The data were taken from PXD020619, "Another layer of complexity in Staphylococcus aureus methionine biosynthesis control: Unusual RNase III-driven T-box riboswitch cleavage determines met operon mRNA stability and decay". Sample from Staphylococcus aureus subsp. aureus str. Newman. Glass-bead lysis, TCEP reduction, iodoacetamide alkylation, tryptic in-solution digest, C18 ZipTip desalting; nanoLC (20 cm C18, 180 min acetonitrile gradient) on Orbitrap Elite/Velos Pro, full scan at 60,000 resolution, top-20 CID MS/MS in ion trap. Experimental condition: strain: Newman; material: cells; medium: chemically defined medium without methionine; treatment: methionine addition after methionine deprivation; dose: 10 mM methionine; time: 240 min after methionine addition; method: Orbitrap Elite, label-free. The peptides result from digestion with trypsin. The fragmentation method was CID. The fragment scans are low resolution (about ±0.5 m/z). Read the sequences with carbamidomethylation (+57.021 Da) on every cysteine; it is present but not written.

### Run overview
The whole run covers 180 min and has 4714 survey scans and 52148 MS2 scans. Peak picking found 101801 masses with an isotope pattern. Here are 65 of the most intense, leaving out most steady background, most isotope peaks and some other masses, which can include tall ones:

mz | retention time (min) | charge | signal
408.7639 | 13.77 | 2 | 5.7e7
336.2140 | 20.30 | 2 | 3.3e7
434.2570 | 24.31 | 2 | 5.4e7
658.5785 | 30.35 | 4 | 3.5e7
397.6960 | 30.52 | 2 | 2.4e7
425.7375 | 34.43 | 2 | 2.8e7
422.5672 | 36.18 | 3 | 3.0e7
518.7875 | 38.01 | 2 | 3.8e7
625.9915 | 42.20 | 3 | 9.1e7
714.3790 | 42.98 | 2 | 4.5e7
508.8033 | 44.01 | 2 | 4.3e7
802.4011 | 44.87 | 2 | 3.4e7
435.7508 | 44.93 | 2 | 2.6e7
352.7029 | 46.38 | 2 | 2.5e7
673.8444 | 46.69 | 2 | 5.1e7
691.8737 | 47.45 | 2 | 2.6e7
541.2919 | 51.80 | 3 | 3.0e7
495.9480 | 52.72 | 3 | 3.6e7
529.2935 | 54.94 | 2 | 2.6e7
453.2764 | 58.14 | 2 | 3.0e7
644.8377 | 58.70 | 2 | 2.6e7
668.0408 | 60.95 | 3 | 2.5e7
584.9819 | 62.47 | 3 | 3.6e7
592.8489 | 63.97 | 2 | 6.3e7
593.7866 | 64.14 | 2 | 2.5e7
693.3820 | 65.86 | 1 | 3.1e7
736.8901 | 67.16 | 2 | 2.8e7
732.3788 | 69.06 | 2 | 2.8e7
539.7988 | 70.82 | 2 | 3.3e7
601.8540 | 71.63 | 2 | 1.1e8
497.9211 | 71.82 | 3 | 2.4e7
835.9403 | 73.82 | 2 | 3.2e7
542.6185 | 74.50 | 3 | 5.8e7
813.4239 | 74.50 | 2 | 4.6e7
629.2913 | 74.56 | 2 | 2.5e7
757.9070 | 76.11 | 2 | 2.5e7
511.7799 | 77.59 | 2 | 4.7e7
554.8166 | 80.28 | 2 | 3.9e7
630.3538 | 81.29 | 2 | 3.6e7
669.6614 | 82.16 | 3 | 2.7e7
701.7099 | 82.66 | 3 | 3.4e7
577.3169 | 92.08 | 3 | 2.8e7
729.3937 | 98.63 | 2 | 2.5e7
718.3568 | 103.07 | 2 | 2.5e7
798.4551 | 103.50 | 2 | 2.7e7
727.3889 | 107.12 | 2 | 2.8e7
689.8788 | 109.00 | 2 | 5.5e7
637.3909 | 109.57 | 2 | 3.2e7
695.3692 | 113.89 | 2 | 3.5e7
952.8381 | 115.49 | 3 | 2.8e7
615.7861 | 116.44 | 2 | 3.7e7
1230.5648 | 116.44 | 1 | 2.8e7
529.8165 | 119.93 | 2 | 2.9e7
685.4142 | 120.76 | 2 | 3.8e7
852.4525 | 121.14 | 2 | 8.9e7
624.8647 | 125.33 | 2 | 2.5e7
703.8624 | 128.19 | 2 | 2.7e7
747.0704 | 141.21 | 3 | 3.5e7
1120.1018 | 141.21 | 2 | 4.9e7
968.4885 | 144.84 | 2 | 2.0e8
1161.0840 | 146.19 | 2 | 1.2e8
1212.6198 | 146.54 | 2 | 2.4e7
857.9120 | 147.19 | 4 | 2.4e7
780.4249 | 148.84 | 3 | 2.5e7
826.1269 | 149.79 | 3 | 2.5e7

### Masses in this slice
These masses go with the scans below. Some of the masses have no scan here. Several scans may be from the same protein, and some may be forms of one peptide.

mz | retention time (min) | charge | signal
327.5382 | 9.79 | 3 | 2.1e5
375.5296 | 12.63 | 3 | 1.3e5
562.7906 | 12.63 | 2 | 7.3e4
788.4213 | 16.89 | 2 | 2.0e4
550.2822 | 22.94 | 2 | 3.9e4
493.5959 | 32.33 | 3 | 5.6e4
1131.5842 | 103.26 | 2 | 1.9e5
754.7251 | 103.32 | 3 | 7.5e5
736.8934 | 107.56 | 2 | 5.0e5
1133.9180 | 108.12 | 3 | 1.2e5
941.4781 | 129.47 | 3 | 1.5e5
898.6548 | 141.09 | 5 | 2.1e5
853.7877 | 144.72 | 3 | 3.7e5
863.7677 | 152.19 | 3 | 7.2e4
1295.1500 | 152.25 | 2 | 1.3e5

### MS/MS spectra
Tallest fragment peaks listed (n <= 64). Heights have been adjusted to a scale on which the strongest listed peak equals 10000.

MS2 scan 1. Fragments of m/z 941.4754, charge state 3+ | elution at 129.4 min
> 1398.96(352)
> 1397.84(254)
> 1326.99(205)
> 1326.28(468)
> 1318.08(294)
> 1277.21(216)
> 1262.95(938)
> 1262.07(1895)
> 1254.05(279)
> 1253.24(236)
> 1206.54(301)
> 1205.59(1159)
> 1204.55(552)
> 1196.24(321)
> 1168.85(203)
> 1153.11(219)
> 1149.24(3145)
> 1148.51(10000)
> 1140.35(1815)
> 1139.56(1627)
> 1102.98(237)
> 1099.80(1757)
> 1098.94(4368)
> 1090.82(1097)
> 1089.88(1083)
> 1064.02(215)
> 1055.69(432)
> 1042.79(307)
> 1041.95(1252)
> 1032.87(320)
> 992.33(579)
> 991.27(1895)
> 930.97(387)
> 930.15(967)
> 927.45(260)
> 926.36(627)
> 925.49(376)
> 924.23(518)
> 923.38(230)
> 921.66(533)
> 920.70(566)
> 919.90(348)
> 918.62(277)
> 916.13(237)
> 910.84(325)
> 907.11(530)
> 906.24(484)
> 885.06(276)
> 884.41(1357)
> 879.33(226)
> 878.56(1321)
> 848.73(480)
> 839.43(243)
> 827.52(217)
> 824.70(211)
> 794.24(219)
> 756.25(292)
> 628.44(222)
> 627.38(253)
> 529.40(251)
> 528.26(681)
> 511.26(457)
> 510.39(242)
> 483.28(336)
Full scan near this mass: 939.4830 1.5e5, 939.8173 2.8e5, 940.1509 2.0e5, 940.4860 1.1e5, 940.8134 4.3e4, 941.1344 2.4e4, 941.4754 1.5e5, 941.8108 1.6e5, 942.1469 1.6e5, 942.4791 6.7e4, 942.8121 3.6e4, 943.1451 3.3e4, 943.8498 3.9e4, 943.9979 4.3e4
Assignments: y7 at 827.52; y18++ at 991.27; y19++ at 1041.95; y20++ at 1098.94; y21++ at 1148.51; y23++ at 1262.07; b6 at 627.38; b5-NH3 at 511.26; b17++ or y24+++ at 884.41; y20-H2O++ or y20-NH3++ at 1089.88; y21-NH3++ or y21-H2O++ at 1139.56
Sequence: TAQNIVNTLGDNAINDILDDHSVLEK, almost certain
Source protein: ATP-dependent RecD2 DNA helicase (recD2, A0A0H3KGT6)

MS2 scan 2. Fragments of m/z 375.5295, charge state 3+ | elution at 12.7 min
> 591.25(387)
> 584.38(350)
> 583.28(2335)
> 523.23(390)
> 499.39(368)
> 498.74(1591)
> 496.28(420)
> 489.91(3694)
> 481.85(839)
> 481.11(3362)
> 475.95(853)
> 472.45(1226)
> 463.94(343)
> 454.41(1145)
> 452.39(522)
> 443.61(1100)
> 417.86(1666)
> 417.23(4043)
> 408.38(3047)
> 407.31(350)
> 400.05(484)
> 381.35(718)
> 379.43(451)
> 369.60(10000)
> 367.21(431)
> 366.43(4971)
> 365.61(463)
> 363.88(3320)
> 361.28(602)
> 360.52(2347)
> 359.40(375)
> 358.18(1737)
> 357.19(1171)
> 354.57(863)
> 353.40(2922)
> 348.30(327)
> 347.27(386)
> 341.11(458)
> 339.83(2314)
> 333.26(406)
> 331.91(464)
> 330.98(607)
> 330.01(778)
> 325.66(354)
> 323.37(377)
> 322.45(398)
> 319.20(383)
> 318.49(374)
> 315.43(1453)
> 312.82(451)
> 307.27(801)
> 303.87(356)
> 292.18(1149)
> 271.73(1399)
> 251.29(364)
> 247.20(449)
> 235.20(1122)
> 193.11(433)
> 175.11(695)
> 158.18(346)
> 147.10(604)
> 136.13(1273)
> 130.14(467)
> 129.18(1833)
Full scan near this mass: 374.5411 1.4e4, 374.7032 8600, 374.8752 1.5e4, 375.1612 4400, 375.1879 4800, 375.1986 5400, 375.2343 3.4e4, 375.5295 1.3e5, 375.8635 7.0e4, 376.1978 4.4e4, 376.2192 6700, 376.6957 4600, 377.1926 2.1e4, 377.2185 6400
Assignments: y1 at 147.10; y3 at 381.35; y4 at 496.28; y5 at 583.28; y6++ at 360.52; y7++ at 417.23; y8++ at 481.11; b4++ at 271.73; b7++ at 454.41; b8++ at 489.91; y1-H2O at 129.18; b6-H2O++ at 363.88; b2 or y5++ at 292.18; parent-H2O+++ at 369.60; Imm-Y at 136.13; y5 13C at 584.38
Sequence: YKLHSDYAK, almost certain
Source protein: Uncharacterized protein (NWMN_0958, A0A0H3KFP6)

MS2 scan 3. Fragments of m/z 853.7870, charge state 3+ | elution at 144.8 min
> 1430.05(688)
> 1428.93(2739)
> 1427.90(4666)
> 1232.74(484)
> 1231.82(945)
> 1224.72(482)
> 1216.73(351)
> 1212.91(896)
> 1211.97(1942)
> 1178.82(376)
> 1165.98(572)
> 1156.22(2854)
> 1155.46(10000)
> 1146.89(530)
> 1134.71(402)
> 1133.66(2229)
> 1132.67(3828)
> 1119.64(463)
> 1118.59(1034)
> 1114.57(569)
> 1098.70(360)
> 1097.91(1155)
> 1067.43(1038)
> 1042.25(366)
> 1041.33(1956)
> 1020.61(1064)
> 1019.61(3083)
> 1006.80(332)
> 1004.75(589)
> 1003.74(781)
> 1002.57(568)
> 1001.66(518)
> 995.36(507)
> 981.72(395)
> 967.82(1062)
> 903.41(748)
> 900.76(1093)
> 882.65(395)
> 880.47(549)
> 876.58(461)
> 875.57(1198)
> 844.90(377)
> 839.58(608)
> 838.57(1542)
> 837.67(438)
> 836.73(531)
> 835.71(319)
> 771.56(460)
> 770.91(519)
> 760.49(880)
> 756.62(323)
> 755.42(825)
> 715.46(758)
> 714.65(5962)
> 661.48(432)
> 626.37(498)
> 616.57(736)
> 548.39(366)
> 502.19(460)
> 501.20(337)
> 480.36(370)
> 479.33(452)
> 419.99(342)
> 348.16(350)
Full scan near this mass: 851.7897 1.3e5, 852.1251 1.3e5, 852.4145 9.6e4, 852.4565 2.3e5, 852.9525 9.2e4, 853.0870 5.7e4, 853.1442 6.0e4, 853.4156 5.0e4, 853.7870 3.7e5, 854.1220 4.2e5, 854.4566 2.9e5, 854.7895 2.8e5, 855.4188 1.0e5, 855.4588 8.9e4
Assignments: y5 at 548.39; y6 at 661.48; y7 at 760.49; y8 at 875.57; y9 at 1003.74; y10 at 1118.59; y11 at 1231.82; y11++ at 616.57; y13 at 1427.90; y13++ at 714.65; y17++ at 967.82; y18++ at 1041.33; y19++ at 1097.91; y20++ at 1155.46; y21++ at 1211.97; b4 at 479.33; b5 at 626.37; b6 at 755.42; b8 at 1019.61; b9 at 1132.67; b15++ at 900.76; b17++ at 1006.80; b20++ at 1178.82; b7-H2O at 838.57; b8-H2O at 1001.66; b9-H2O at 1114.57; b6 13C at 756.62; b7-H2O 13C at 839.58; y8 13C at 876.58; y9 13C at 1004.75; b8 13C at 1020.61; y10 13C at 1119.64; b9 13C at 1133.66; y11 13C at 1232.74; y13 13C at 1428.93
Sequence: HIDLFETYIPVIDKDVLTGWGK, almost certain
Source protein: FMN-dependent NADH:quinone oxidoreductase (azoR, Q99X11)

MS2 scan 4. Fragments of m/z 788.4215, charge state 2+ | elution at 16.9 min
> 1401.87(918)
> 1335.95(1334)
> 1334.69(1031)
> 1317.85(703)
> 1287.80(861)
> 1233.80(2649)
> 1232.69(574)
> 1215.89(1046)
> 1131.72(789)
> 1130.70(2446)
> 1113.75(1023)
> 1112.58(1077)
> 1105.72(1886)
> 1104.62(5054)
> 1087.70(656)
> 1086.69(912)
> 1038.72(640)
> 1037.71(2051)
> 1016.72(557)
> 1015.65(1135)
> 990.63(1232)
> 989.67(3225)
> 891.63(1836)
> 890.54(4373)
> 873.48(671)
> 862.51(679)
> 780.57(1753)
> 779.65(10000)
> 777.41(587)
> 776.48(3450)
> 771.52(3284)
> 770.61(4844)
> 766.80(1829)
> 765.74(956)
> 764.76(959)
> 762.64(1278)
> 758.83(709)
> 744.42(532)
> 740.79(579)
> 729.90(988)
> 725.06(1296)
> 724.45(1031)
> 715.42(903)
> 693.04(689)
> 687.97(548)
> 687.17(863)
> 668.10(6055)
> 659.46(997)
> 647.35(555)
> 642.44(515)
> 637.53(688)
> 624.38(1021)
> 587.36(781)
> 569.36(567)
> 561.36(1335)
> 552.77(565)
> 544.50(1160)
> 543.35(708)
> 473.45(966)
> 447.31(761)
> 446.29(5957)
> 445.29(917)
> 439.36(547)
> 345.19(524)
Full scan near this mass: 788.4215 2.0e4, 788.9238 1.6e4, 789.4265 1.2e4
Assignments: y3 at 345.19; y4 at 446.29; y5 at 561.36; y7 at 776.48; y8 at 890.54; y9 at 989.67; y10 at 1104.62; y10++ at 552.77; y11 at 1233.80; y12 at 1334.69; y12++ at 668.10; y13++ at 724.45; b5 at 587.36; b9 at 1015.65; b10 at 1130.70; b13 at 1401.87; y5-H2O at 543.35; y8-NH3 at 873.48; y10-H2O at 1086.69; y13-H2O++ at 715.42; b5-H2O at 569.36; b10-H2O at 1112.58; parent-H2O++ at 779.65; y4 13C at 447.31; y7 13C at 777.41; y8 13C at 891.63; y9 13C at 990.63; b9 13C at 1016.72; y10-H2O 13C at 1087.70; y10 13C at 1105.72; b10 13C at 1131.72
Sequence: KLTEDVNSKDTAVR, about even; or KITEDVNSKDTAVR, about even
The sequence fits with Ile and with Leu.
Source protein: Uncharacterized protein (NWMN_0958, A0A0H3KFP6)

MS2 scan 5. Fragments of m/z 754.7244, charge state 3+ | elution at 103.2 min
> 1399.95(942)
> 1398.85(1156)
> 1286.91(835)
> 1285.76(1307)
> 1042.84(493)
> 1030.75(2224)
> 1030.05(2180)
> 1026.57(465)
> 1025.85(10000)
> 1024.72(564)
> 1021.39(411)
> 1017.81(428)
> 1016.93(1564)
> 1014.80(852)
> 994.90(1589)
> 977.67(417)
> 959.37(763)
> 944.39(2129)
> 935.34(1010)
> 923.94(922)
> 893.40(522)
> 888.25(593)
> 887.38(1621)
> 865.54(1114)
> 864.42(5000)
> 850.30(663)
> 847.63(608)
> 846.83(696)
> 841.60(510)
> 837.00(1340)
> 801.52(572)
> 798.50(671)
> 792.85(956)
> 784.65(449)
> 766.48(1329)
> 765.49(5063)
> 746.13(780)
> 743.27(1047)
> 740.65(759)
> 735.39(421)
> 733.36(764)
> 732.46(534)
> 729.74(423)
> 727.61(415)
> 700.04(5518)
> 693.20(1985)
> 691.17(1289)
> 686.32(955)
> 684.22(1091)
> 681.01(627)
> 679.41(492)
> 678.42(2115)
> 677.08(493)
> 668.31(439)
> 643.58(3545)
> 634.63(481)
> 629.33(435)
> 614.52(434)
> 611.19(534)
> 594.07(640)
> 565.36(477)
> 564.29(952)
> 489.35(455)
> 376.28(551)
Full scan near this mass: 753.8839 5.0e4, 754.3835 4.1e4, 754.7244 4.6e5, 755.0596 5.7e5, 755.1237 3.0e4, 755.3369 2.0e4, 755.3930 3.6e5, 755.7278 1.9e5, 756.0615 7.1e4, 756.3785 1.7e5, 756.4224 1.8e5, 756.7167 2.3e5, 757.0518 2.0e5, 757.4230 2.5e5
Assignments: y6 at 564.29; y7 at 678.42; y8 at 765.49; y9 at 864.42; y10 at 977.67; y15++ at 801.52; y16++ at 837.00; y17++ at 887.38; y18++ at 944.39; y19++ at 1025.85; b3 at 376.28; b7 at 798.50; b11 at 1285.76; b11++ at 643.58; b12 at 1398.85; b12++ at 700.04; b18++ at 994.90; b19++ at 1030.05; b9-H2O at 1024.72; b12-H2O++ at 691.17; y19+++ or y13++ at 684.22; y6 13C at 565.36; y7 13C at 679.41; y8 13C at 766.48; y9 13C at 865.54; b11 13C at 1286.91; b12 13C at 1399.95
Sequence: VLYITAHPFNELVSNSMAAGK, almost certain
Source protein: FMN-dependent NADH:quinone oxidoreductase (azoR, Q99X11)

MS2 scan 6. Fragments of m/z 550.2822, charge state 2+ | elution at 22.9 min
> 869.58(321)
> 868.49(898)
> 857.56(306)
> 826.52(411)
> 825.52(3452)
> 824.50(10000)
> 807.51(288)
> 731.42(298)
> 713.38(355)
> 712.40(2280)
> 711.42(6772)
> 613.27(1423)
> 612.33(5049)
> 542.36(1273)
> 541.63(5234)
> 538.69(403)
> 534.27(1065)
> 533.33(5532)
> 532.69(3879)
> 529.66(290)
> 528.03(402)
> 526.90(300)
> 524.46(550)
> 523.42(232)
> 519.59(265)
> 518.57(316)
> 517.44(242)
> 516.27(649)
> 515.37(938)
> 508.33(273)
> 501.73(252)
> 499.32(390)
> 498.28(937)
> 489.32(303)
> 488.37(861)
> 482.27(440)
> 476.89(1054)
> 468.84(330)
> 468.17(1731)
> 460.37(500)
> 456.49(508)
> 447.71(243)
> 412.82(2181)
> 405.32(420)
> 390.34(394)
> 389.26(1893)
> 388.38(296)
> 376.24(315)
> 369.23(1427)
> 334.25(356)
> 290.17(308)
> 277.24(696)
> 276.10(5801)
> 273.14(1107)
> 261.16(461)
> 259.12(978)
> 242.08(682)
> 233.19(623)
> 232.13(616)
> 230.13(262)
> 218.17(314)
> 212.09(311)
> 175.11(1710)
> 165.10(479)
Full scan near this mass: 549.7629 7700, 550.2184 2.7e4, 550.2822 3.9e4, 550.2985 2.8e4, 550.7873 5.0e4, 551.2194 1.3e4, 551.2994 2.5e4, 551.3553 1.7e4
Assignments: y1 at 175.11; y2 at 232.13; y3 at 369.23; y4 at 498.28; y5 at 612.33; y6 at 711.42; y7 at 824.50; y7++ at 412.82; y8++ at 476.89; b2 at 276.10; b3 at 389.26; b4 at 488.37; b6 at 731.42; b7 at 868.49; y7-NH3 at 807.51; b2-NH3 at 259.12; a4 at 460.37; parent-H2O++ at 541.63; b3 13C at 390.34; b4 13C at 489.32; y4 13C at 499.32; y5 13C at 613.27; y6 13C at 712.40; y7 13C at 825.52; b7 13C at 869.58
Sequence: FQIVNEHGR, highly likely
Source protein: Uncharacterized protein (NWMN_2002, A0A0H3K9L8)

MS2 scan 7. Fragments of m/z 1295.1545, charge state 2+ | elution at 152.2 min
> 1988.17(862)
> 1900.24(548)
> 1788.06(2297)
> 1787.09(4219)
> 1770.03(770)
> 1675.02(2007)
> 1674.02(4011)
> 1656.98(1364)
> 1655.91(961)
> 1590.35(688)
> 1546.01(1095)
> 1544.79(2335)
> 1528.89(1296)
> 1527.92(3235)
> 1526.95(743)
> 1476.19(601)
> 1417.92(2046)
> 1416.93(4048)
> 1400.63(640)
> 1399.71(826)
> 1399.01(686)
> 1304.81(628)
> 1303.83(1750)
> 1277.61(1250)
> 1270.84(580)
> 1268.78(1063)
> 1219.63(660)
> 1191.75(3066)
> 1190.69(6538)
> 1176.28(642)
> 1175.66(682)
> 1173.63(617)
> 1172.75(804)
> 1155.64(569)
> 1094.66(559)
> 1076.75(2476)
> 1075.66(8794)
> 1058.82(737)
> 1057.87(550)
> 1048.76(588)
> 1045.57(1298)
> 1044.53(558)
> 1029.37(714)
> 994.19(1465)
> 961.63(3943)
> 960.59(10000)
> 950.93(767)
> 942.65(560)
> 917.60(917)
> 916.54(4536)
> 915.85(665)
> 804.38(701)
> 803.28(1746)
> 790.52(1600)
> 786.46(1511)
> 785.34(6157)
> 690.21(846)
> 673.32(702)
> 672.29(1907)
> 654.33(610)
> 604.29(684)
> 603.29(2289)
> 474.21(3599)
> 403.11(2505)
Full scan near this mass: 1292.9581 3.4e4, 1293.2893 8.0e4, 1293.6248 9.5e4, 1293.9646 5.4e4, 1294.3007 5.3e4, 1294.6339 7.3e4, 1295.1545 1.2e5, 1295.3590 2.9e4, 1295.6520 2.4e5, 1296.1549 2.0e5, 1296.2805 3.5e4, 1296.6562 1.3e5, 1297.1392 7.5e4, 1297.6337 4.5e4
Assignments: y7 at 790.52; y9 at 960.59; y10 at 1075.66; y11 at 1190.69; y12 at 1303.83; y13 at 1416.93; y14 at 1544.79; y15 at 1674.02; y16 at 1787.09; y17 at 1900.24; y17++ at 950.93; y18++ at 994.19; y21++ at 1175.66; b3 at 403.11; b4 at 474.21; b5 at 603.29; b6 at 690.21; b7 at 803.28; b8 at 916.54; b9 at 1045.57; b12 at 1399.71; y9-H2O at 942.65; y11-H2O at 1172.75; y13-H2O at 1399.01; y14-H2O at 1526.95; y14-NH3 at 1527.92; y15-H2O at 1655.91; y15-NH3 at 1656.98; y16-NH3 at 1770.03; b6-H2O at 672.29; b7-H2O at 785.34; b10-H2O at 1155.64; b11-H2O at 1268.78; b5 13C at 604.29; b7 13C at 804.38; b8 13C at 917.60; y9 13C at 961.63; y10 13C at 1076.75; y11 13C at 1191.75; y12 13C at 1304.81; b12 13C at 1400.63; y13 13C at 1417.92; y14-NH3 13C at 1528.89; y15 13C at 1675.02; y16 13C at 1788.06
Sequence: [Gln->pyro-Glu]-QQYAESLLEQLIDDGLSGEELKK, almost certain
Source protein: Uncharacterized protein (NWMN_2002, A0A0H3K9L8)

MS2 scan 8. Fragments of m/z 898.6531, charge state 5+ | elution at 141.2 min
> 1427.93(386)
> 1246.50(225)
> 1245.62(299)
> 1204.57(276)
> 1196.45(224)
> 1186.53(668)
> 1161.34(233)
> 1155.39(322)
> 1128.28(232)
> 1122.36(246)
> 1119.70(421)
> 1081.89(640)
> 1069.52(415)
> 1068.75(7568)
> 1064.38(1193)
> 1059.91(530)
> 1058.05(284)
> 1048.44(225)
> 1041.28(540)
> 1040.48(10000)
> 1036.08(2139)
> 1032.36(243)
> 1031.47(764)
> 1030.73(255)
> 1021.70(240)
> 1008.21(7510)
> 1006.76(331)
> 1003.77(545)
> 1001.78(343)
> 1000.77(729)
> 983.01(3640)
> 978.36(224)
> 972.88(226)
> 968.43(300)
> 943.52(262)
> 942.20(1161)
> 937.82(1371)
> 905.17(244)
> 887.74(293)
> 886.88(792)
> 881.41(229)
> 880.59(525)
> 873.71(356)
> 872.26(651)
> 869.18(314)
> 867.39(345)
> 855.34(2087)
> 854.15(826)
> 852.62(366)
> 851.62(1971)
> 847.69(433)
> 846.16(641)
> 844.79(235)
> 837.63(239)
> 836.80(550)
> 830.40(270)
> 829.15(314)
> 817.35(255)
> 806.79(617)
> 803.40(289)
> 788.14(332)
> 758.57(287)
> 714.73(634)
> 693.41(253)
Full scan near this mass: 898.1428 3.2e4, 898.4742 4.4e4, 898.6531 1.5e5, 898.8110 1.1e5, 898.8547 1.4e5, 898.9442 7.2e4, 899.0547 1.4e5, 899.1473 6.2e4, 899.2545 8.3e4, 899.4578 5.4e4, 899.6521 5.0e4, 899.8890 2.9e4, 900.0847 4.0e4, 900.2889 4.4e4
Assignments: -
Sequence: not identified

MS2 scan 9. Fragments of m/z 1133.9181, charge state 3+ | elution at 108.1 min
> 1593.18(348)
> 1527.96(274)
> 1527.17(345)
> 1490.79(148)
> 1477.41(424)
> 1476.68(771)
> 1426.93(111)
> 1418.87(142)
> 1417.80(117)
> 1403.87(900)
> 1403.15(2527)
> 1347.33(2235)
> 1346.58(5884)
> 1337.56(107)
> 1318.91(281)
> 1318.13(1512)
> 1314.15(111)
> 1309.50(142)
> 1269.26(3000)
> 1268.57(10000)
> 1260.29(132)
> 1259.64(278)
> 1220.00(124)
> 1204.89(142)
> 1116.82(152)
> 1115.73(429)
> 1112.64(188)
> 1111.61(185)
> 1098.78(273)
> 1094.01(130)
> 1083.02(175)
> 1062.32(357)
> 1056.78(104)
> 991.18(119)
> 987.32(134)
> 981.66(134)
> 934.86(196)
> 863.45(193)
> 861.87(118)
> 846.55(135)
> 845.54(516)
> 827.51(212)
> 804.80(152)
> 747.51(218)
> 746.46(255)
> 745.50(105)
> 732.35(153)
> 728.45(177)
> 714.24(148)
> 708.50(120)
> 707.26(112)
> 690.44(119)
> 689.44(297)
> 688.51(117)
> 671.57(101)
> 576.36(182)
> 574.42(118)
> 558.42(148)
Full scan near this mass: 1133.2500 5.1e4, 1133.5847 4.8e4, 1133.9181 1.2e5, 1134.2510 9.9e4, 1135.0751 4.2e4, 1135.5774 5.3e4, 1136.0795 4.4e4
Assignments: y22++ at 1268.57; y24++ at 1346.58; y25++ at 1403.15; y26++ at 1476.68; y27++ at 1527.17; y28++ at 1593.18; y28+++ at 1062.32; y22-H2O++ at 1259.64; b6-H2O at 689.44; b8-H2O at 845.54; b6-H2O 13C at 690.44; b8-H2O 13C at 846.55
Sequence: TIMTFLGVPSYETIIIEGHN[Deamidated]AEPHKTEEIK selected as M+1, highly likely
Source protein: FMN-dependent NADH:quinone oxidoreductase (azoR, Q99X11)

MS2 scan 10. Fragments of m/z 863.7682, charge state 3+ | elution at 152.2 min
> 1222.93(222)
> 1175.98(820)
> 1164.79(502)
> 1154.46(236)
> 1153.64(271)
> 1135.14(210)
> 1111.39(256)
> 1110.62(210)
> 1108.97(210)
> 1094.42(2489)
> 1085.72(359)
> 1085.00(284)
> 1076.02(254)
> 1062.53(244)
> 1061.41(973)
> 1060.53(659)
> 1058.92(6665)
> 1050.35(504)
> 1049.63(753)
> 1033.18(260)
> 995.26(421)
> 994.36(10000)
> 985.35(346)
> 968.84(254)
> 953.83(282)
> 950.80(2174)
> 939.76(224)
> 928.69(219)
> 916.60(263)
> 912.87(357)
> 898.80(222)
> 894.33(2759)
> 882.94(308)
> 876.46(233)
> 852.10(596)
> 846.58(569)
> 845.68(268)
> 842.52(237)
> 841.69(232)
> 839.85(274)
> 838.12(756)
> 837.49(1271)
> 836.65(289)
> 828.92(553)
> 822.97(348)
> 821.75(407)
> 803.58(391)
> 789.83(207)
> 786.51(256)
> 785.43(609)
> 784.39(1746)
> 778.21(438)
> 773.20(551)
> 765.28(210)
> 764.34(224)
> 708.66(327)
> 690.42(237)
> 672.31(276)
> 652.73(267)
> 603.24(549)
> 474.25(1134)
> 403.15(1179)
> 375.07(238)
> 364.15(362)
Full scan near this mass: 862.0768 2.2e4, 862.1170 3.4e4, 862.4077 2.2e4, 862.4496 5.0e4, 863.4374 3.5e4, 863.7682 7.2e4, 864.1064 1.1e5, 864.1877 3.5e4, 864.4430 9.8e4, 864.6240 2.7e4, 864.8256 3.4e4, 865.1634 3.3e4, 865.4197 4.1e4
The same neutral mass as scan 7, at another charge and at about the same time. Recurring here: scan 7's b3, b4, b5, b6, y17++, y18++ and y21++.
Assignments: y15++ at 837.49; y16++ at 894.33; y17++ at 950.80; y18++ at 994.36; y19++ at 1058.92; y20++ at 1094.42; y21++ at 1175.98; y21+++ at 784.39; b3 at 403.15; b4 at 474.25; b5 at 603.24; b6 at 690.42; b6-H2O at 672.31
Sequence: [Gln->pyro-Glu]-QQYAESLLEQLIDDGLSGEELKK, almost certain
Source protein: Uncharacterized protein (NWMN_2002, A0A0H3K9L8)

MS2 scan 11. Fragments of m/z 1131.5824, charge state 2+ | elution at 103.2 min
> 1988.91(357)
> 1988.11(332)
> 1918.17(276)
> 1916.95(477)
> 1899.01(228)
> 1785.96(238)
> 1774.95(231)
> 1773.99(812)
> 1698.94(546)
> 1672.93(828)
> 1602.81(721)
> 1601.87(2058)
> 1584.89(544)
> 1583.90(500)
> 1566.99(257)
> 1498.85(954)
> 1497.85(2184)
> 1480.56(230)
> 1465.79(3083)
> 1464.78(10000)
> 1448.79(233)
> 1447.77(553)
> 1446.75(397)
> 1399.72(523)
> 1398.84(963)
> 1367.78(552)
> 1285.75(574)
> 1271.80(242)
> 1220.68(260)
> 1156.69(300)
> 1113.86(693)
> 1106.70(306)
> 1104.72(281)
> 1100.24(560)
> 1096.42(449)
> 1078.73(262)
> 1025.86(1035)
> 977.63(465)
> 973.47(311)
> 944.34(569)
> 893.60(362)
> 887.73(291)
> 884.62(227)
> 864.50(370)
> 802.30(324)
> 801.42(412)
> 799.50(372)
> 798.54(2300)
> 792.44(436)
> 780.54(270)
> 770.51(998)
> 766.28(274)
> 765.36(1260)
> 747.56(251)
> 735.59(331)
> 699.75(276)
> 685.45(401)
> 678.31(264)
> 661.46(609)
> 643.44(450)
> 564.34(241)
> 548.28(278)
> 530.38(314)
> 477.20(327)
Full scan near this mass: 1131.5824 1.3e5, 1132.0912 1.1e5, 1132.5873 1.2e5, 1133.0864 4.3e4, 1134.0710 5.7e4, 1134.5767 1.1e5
Same neutral mass as scan 5, at another charge and at about the same time. Recurring here: that scan's y6, y7, y8, y9, y10, y15++, y17++ and y19++.
Assignments: y5 at 477.20; y6 at 564.34; y7 at 678.31; y8 at 765.36; y9 at 864.50; y10 at 977.63; y11 at 1106.70; y12 at 1220.68; y13 at 1367.78; y14 at 1464.78; y15 at 1601.87; y15++ at 801.42; y16 at 1672.93; y17 at 1773.99; y17++ at 887.73; y19++ at 1025.86; b6 at 661.46; b7 at 798.54; b10 at 1156.69; b11 at 1285.75; b12 at 1398.84; b13 at 1497.85; b14 at 1584.89; b15 at 1698.94; b16 at 1785.96; b17 at 1916.95; b18 at 1988.11; y14-H2O at 1446.75; y14-NH3 at 1447.77; y15-H2O at 1583.90; b6-H2O at 643.44; b7-H2O at 780.54; b14-H2O at 1566.99; b17-H2O at 1899.01; a7 at 770.51; y8 13C at 766.28; b7 13C at 799.50; b12 13C at 1399.72; y14-NH3 13C at 1448.79; y14 13C at 1465.79; b13 13C at 1498.85; y15 13C at 1602.81; y17 13C at 1774.95; b18 13C at 1988.91
Sequence: VLYITAHPFNELVSNSMAAGK, almost certain
Source protein: FMN-dependent NADH:quinone oxidoreductase (azoR, Q99X11)

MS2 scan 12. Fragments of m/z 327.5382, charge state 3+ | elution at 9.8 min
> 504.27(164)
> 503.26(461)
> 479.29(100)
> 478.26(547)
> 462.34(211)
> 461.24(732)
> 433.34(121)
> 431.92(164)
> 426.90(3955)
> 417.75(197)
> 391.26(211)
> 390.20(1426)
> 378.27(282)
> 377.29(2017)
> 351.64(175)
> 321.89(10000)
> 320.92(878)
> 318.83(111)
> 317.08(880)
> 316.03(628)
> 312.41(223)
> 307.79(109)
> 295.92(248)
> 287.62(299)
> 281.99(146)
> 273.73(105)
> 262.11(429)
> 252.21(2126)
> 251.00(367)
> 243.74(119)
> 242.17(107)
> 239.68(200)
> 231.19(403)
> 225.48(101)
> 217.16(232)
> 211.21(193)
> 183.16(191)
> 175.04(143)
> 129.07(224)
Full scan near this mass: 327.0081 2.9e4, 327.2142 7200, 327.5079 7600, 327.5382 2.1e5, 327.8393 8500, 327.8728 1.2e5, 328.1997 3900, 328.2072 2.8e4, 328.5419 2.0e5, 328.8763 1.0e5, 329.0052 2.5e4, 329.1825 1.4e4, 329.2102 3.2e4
Assignments: y2 at 262.11; y3 at 390.20; y4 at 503.26; y4++ at 252.21; y5++ at 320.92; y6++ at 377.29; y7++ at 426.90; b4 at 478.26; parent-H2O+++ at 321.89; y3 13C at 391.26; b4 13C at 479.29; y4 13C at 504.27
Sequence: KVLHIQSR, almost certain
Source protein: FMN-dependent NADH:quinone oxidoreductase (azoR, Q99X11)

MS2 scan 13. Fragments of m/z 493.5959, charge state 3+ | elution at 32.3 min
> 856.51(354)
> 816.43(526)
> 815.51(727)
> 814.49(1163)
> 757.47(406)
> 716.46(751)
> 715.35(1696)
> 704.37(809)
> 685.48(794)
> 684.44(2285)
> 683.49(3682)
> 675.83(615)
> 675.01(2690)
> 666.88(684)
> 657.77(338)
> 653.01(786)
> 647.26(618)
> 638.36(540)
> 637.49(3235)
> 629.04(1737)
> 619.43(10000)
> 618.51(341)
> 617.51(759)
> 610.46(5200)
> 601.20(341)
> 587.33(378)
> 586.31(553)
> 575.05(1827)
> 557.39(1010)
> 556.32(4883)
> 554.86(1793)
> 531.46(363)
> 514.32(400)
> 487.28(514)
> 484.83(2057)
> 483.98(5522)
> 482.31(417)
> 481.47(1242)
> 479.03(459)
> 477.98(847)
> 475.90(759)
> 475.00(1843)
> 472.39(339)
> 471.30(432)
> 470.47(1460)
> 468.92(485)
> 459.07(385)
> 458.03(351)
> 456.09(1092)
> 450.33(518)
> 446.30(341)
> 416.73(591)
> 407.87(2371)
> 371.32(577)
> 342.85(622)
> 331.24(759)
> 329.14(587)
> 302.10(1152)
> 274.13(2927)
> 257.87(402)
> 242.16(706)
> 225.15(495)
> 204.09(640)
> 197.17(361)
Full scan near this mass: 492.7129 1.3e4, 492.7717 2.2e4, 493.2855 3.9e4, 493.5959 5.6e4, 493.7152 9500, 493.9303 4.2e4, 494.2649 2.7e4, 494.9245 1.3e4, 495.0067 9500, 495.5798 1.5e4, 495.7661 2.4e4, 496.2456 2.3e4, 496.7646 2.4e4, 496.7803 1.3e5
Assignments: y3 at 331.24; y4 at 446.30; y6 at 704.37; y7++ at 416.73; y8++ at 481.47; y9++ at 554.86; y10++ at 619.43; y11++ at 683.49; y11+++ at 456.09; b3 at 371.32; b5 at 647.26; b9++ at 575.05; b10++ at 610.46; b11++ at 666.88; b2-NH3 at 225.15
Sequence: LKEFEKEEDAIK, almost certain
Source protein: Uncharacterized protein (NWMN_0958, A0A0H3KFP6)

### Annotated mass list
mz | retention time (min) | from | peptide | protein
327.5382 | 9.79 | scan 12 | KVLHIQSR | azoR
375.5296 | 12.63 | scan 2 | YKLHSDYAK | Uncharacterized protein (A0A0H3KFP6)
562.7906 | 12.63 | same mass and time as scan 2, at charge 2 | YKLHSDYAK | Uncharacterized protein (A0A0H3KFP6)
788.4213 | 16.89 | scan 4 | KLTEDVNSKDTAVR (I or L uncertain) | Uncharacterized protein (A0A0H3KFP6)
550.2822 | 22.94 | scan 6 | FQIVNEHGR | Uncharacterized protein (A0A0H3K9L8)
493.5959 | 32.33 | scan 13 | LKEFEKEEDAIK | Uncharacterized protein (A0A0H3KFP6)
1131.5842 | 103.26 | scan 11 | VLYITAHPFNELVSNSMAAGK | azoR
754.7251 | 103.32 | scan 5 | VLYITAHPFNELVSNSMAAGK | azoR
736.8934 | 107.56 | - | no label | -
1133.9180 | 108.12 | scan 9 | TIMTFLGVPSYETIIIEGHN[Deamidated]AEPHKTEEIK selected as M+1 | azoR
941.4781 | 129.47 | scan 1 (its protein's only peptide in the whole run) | TAQNIVNTLGDNAINDILDDHSVLEK | recD2 (rests on one peptide)
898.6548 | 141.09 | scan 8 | no label | -
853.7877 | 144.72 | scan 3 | HIDLFETYIPVIDKDVLTGWGK | azoR
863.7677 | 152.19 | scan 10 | [Gln->pyro-Glu]-QQYAESLLEQLIDDGLSGEELKK | Uncharacterized protein (A0A0H3K9L8)
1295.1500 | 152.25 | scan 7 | [Gln->pyro-Glu]-QQYAESLLEQLIDDGLSGEELKK | Uncharacterized protein (A0A0H3K9L8)

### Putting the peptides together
- Scans 2, 4 and 13: 3 peptides of Uncharacterized protein (NWMN_0958, A0A0H3KFP6). These scans cover residues 60-73, 88-99 and 135-143 of its 208 residues.
- Scans 3, 5, 9, 11 and 12: 4 peptides of FMN-dependent NADH:quinone oxidoreductase (azoR, Q99X11). These scans cover residues 4-24, 41-62, 137-144 and 165-194 of its 208 residues.
- Scans 6, 7 and 10: 2 peptides of Uncharacterized protein (NWMN_2002, A0A0H3K9L8). These scans cover residues 30-38 and 126-148 of its 167 residues.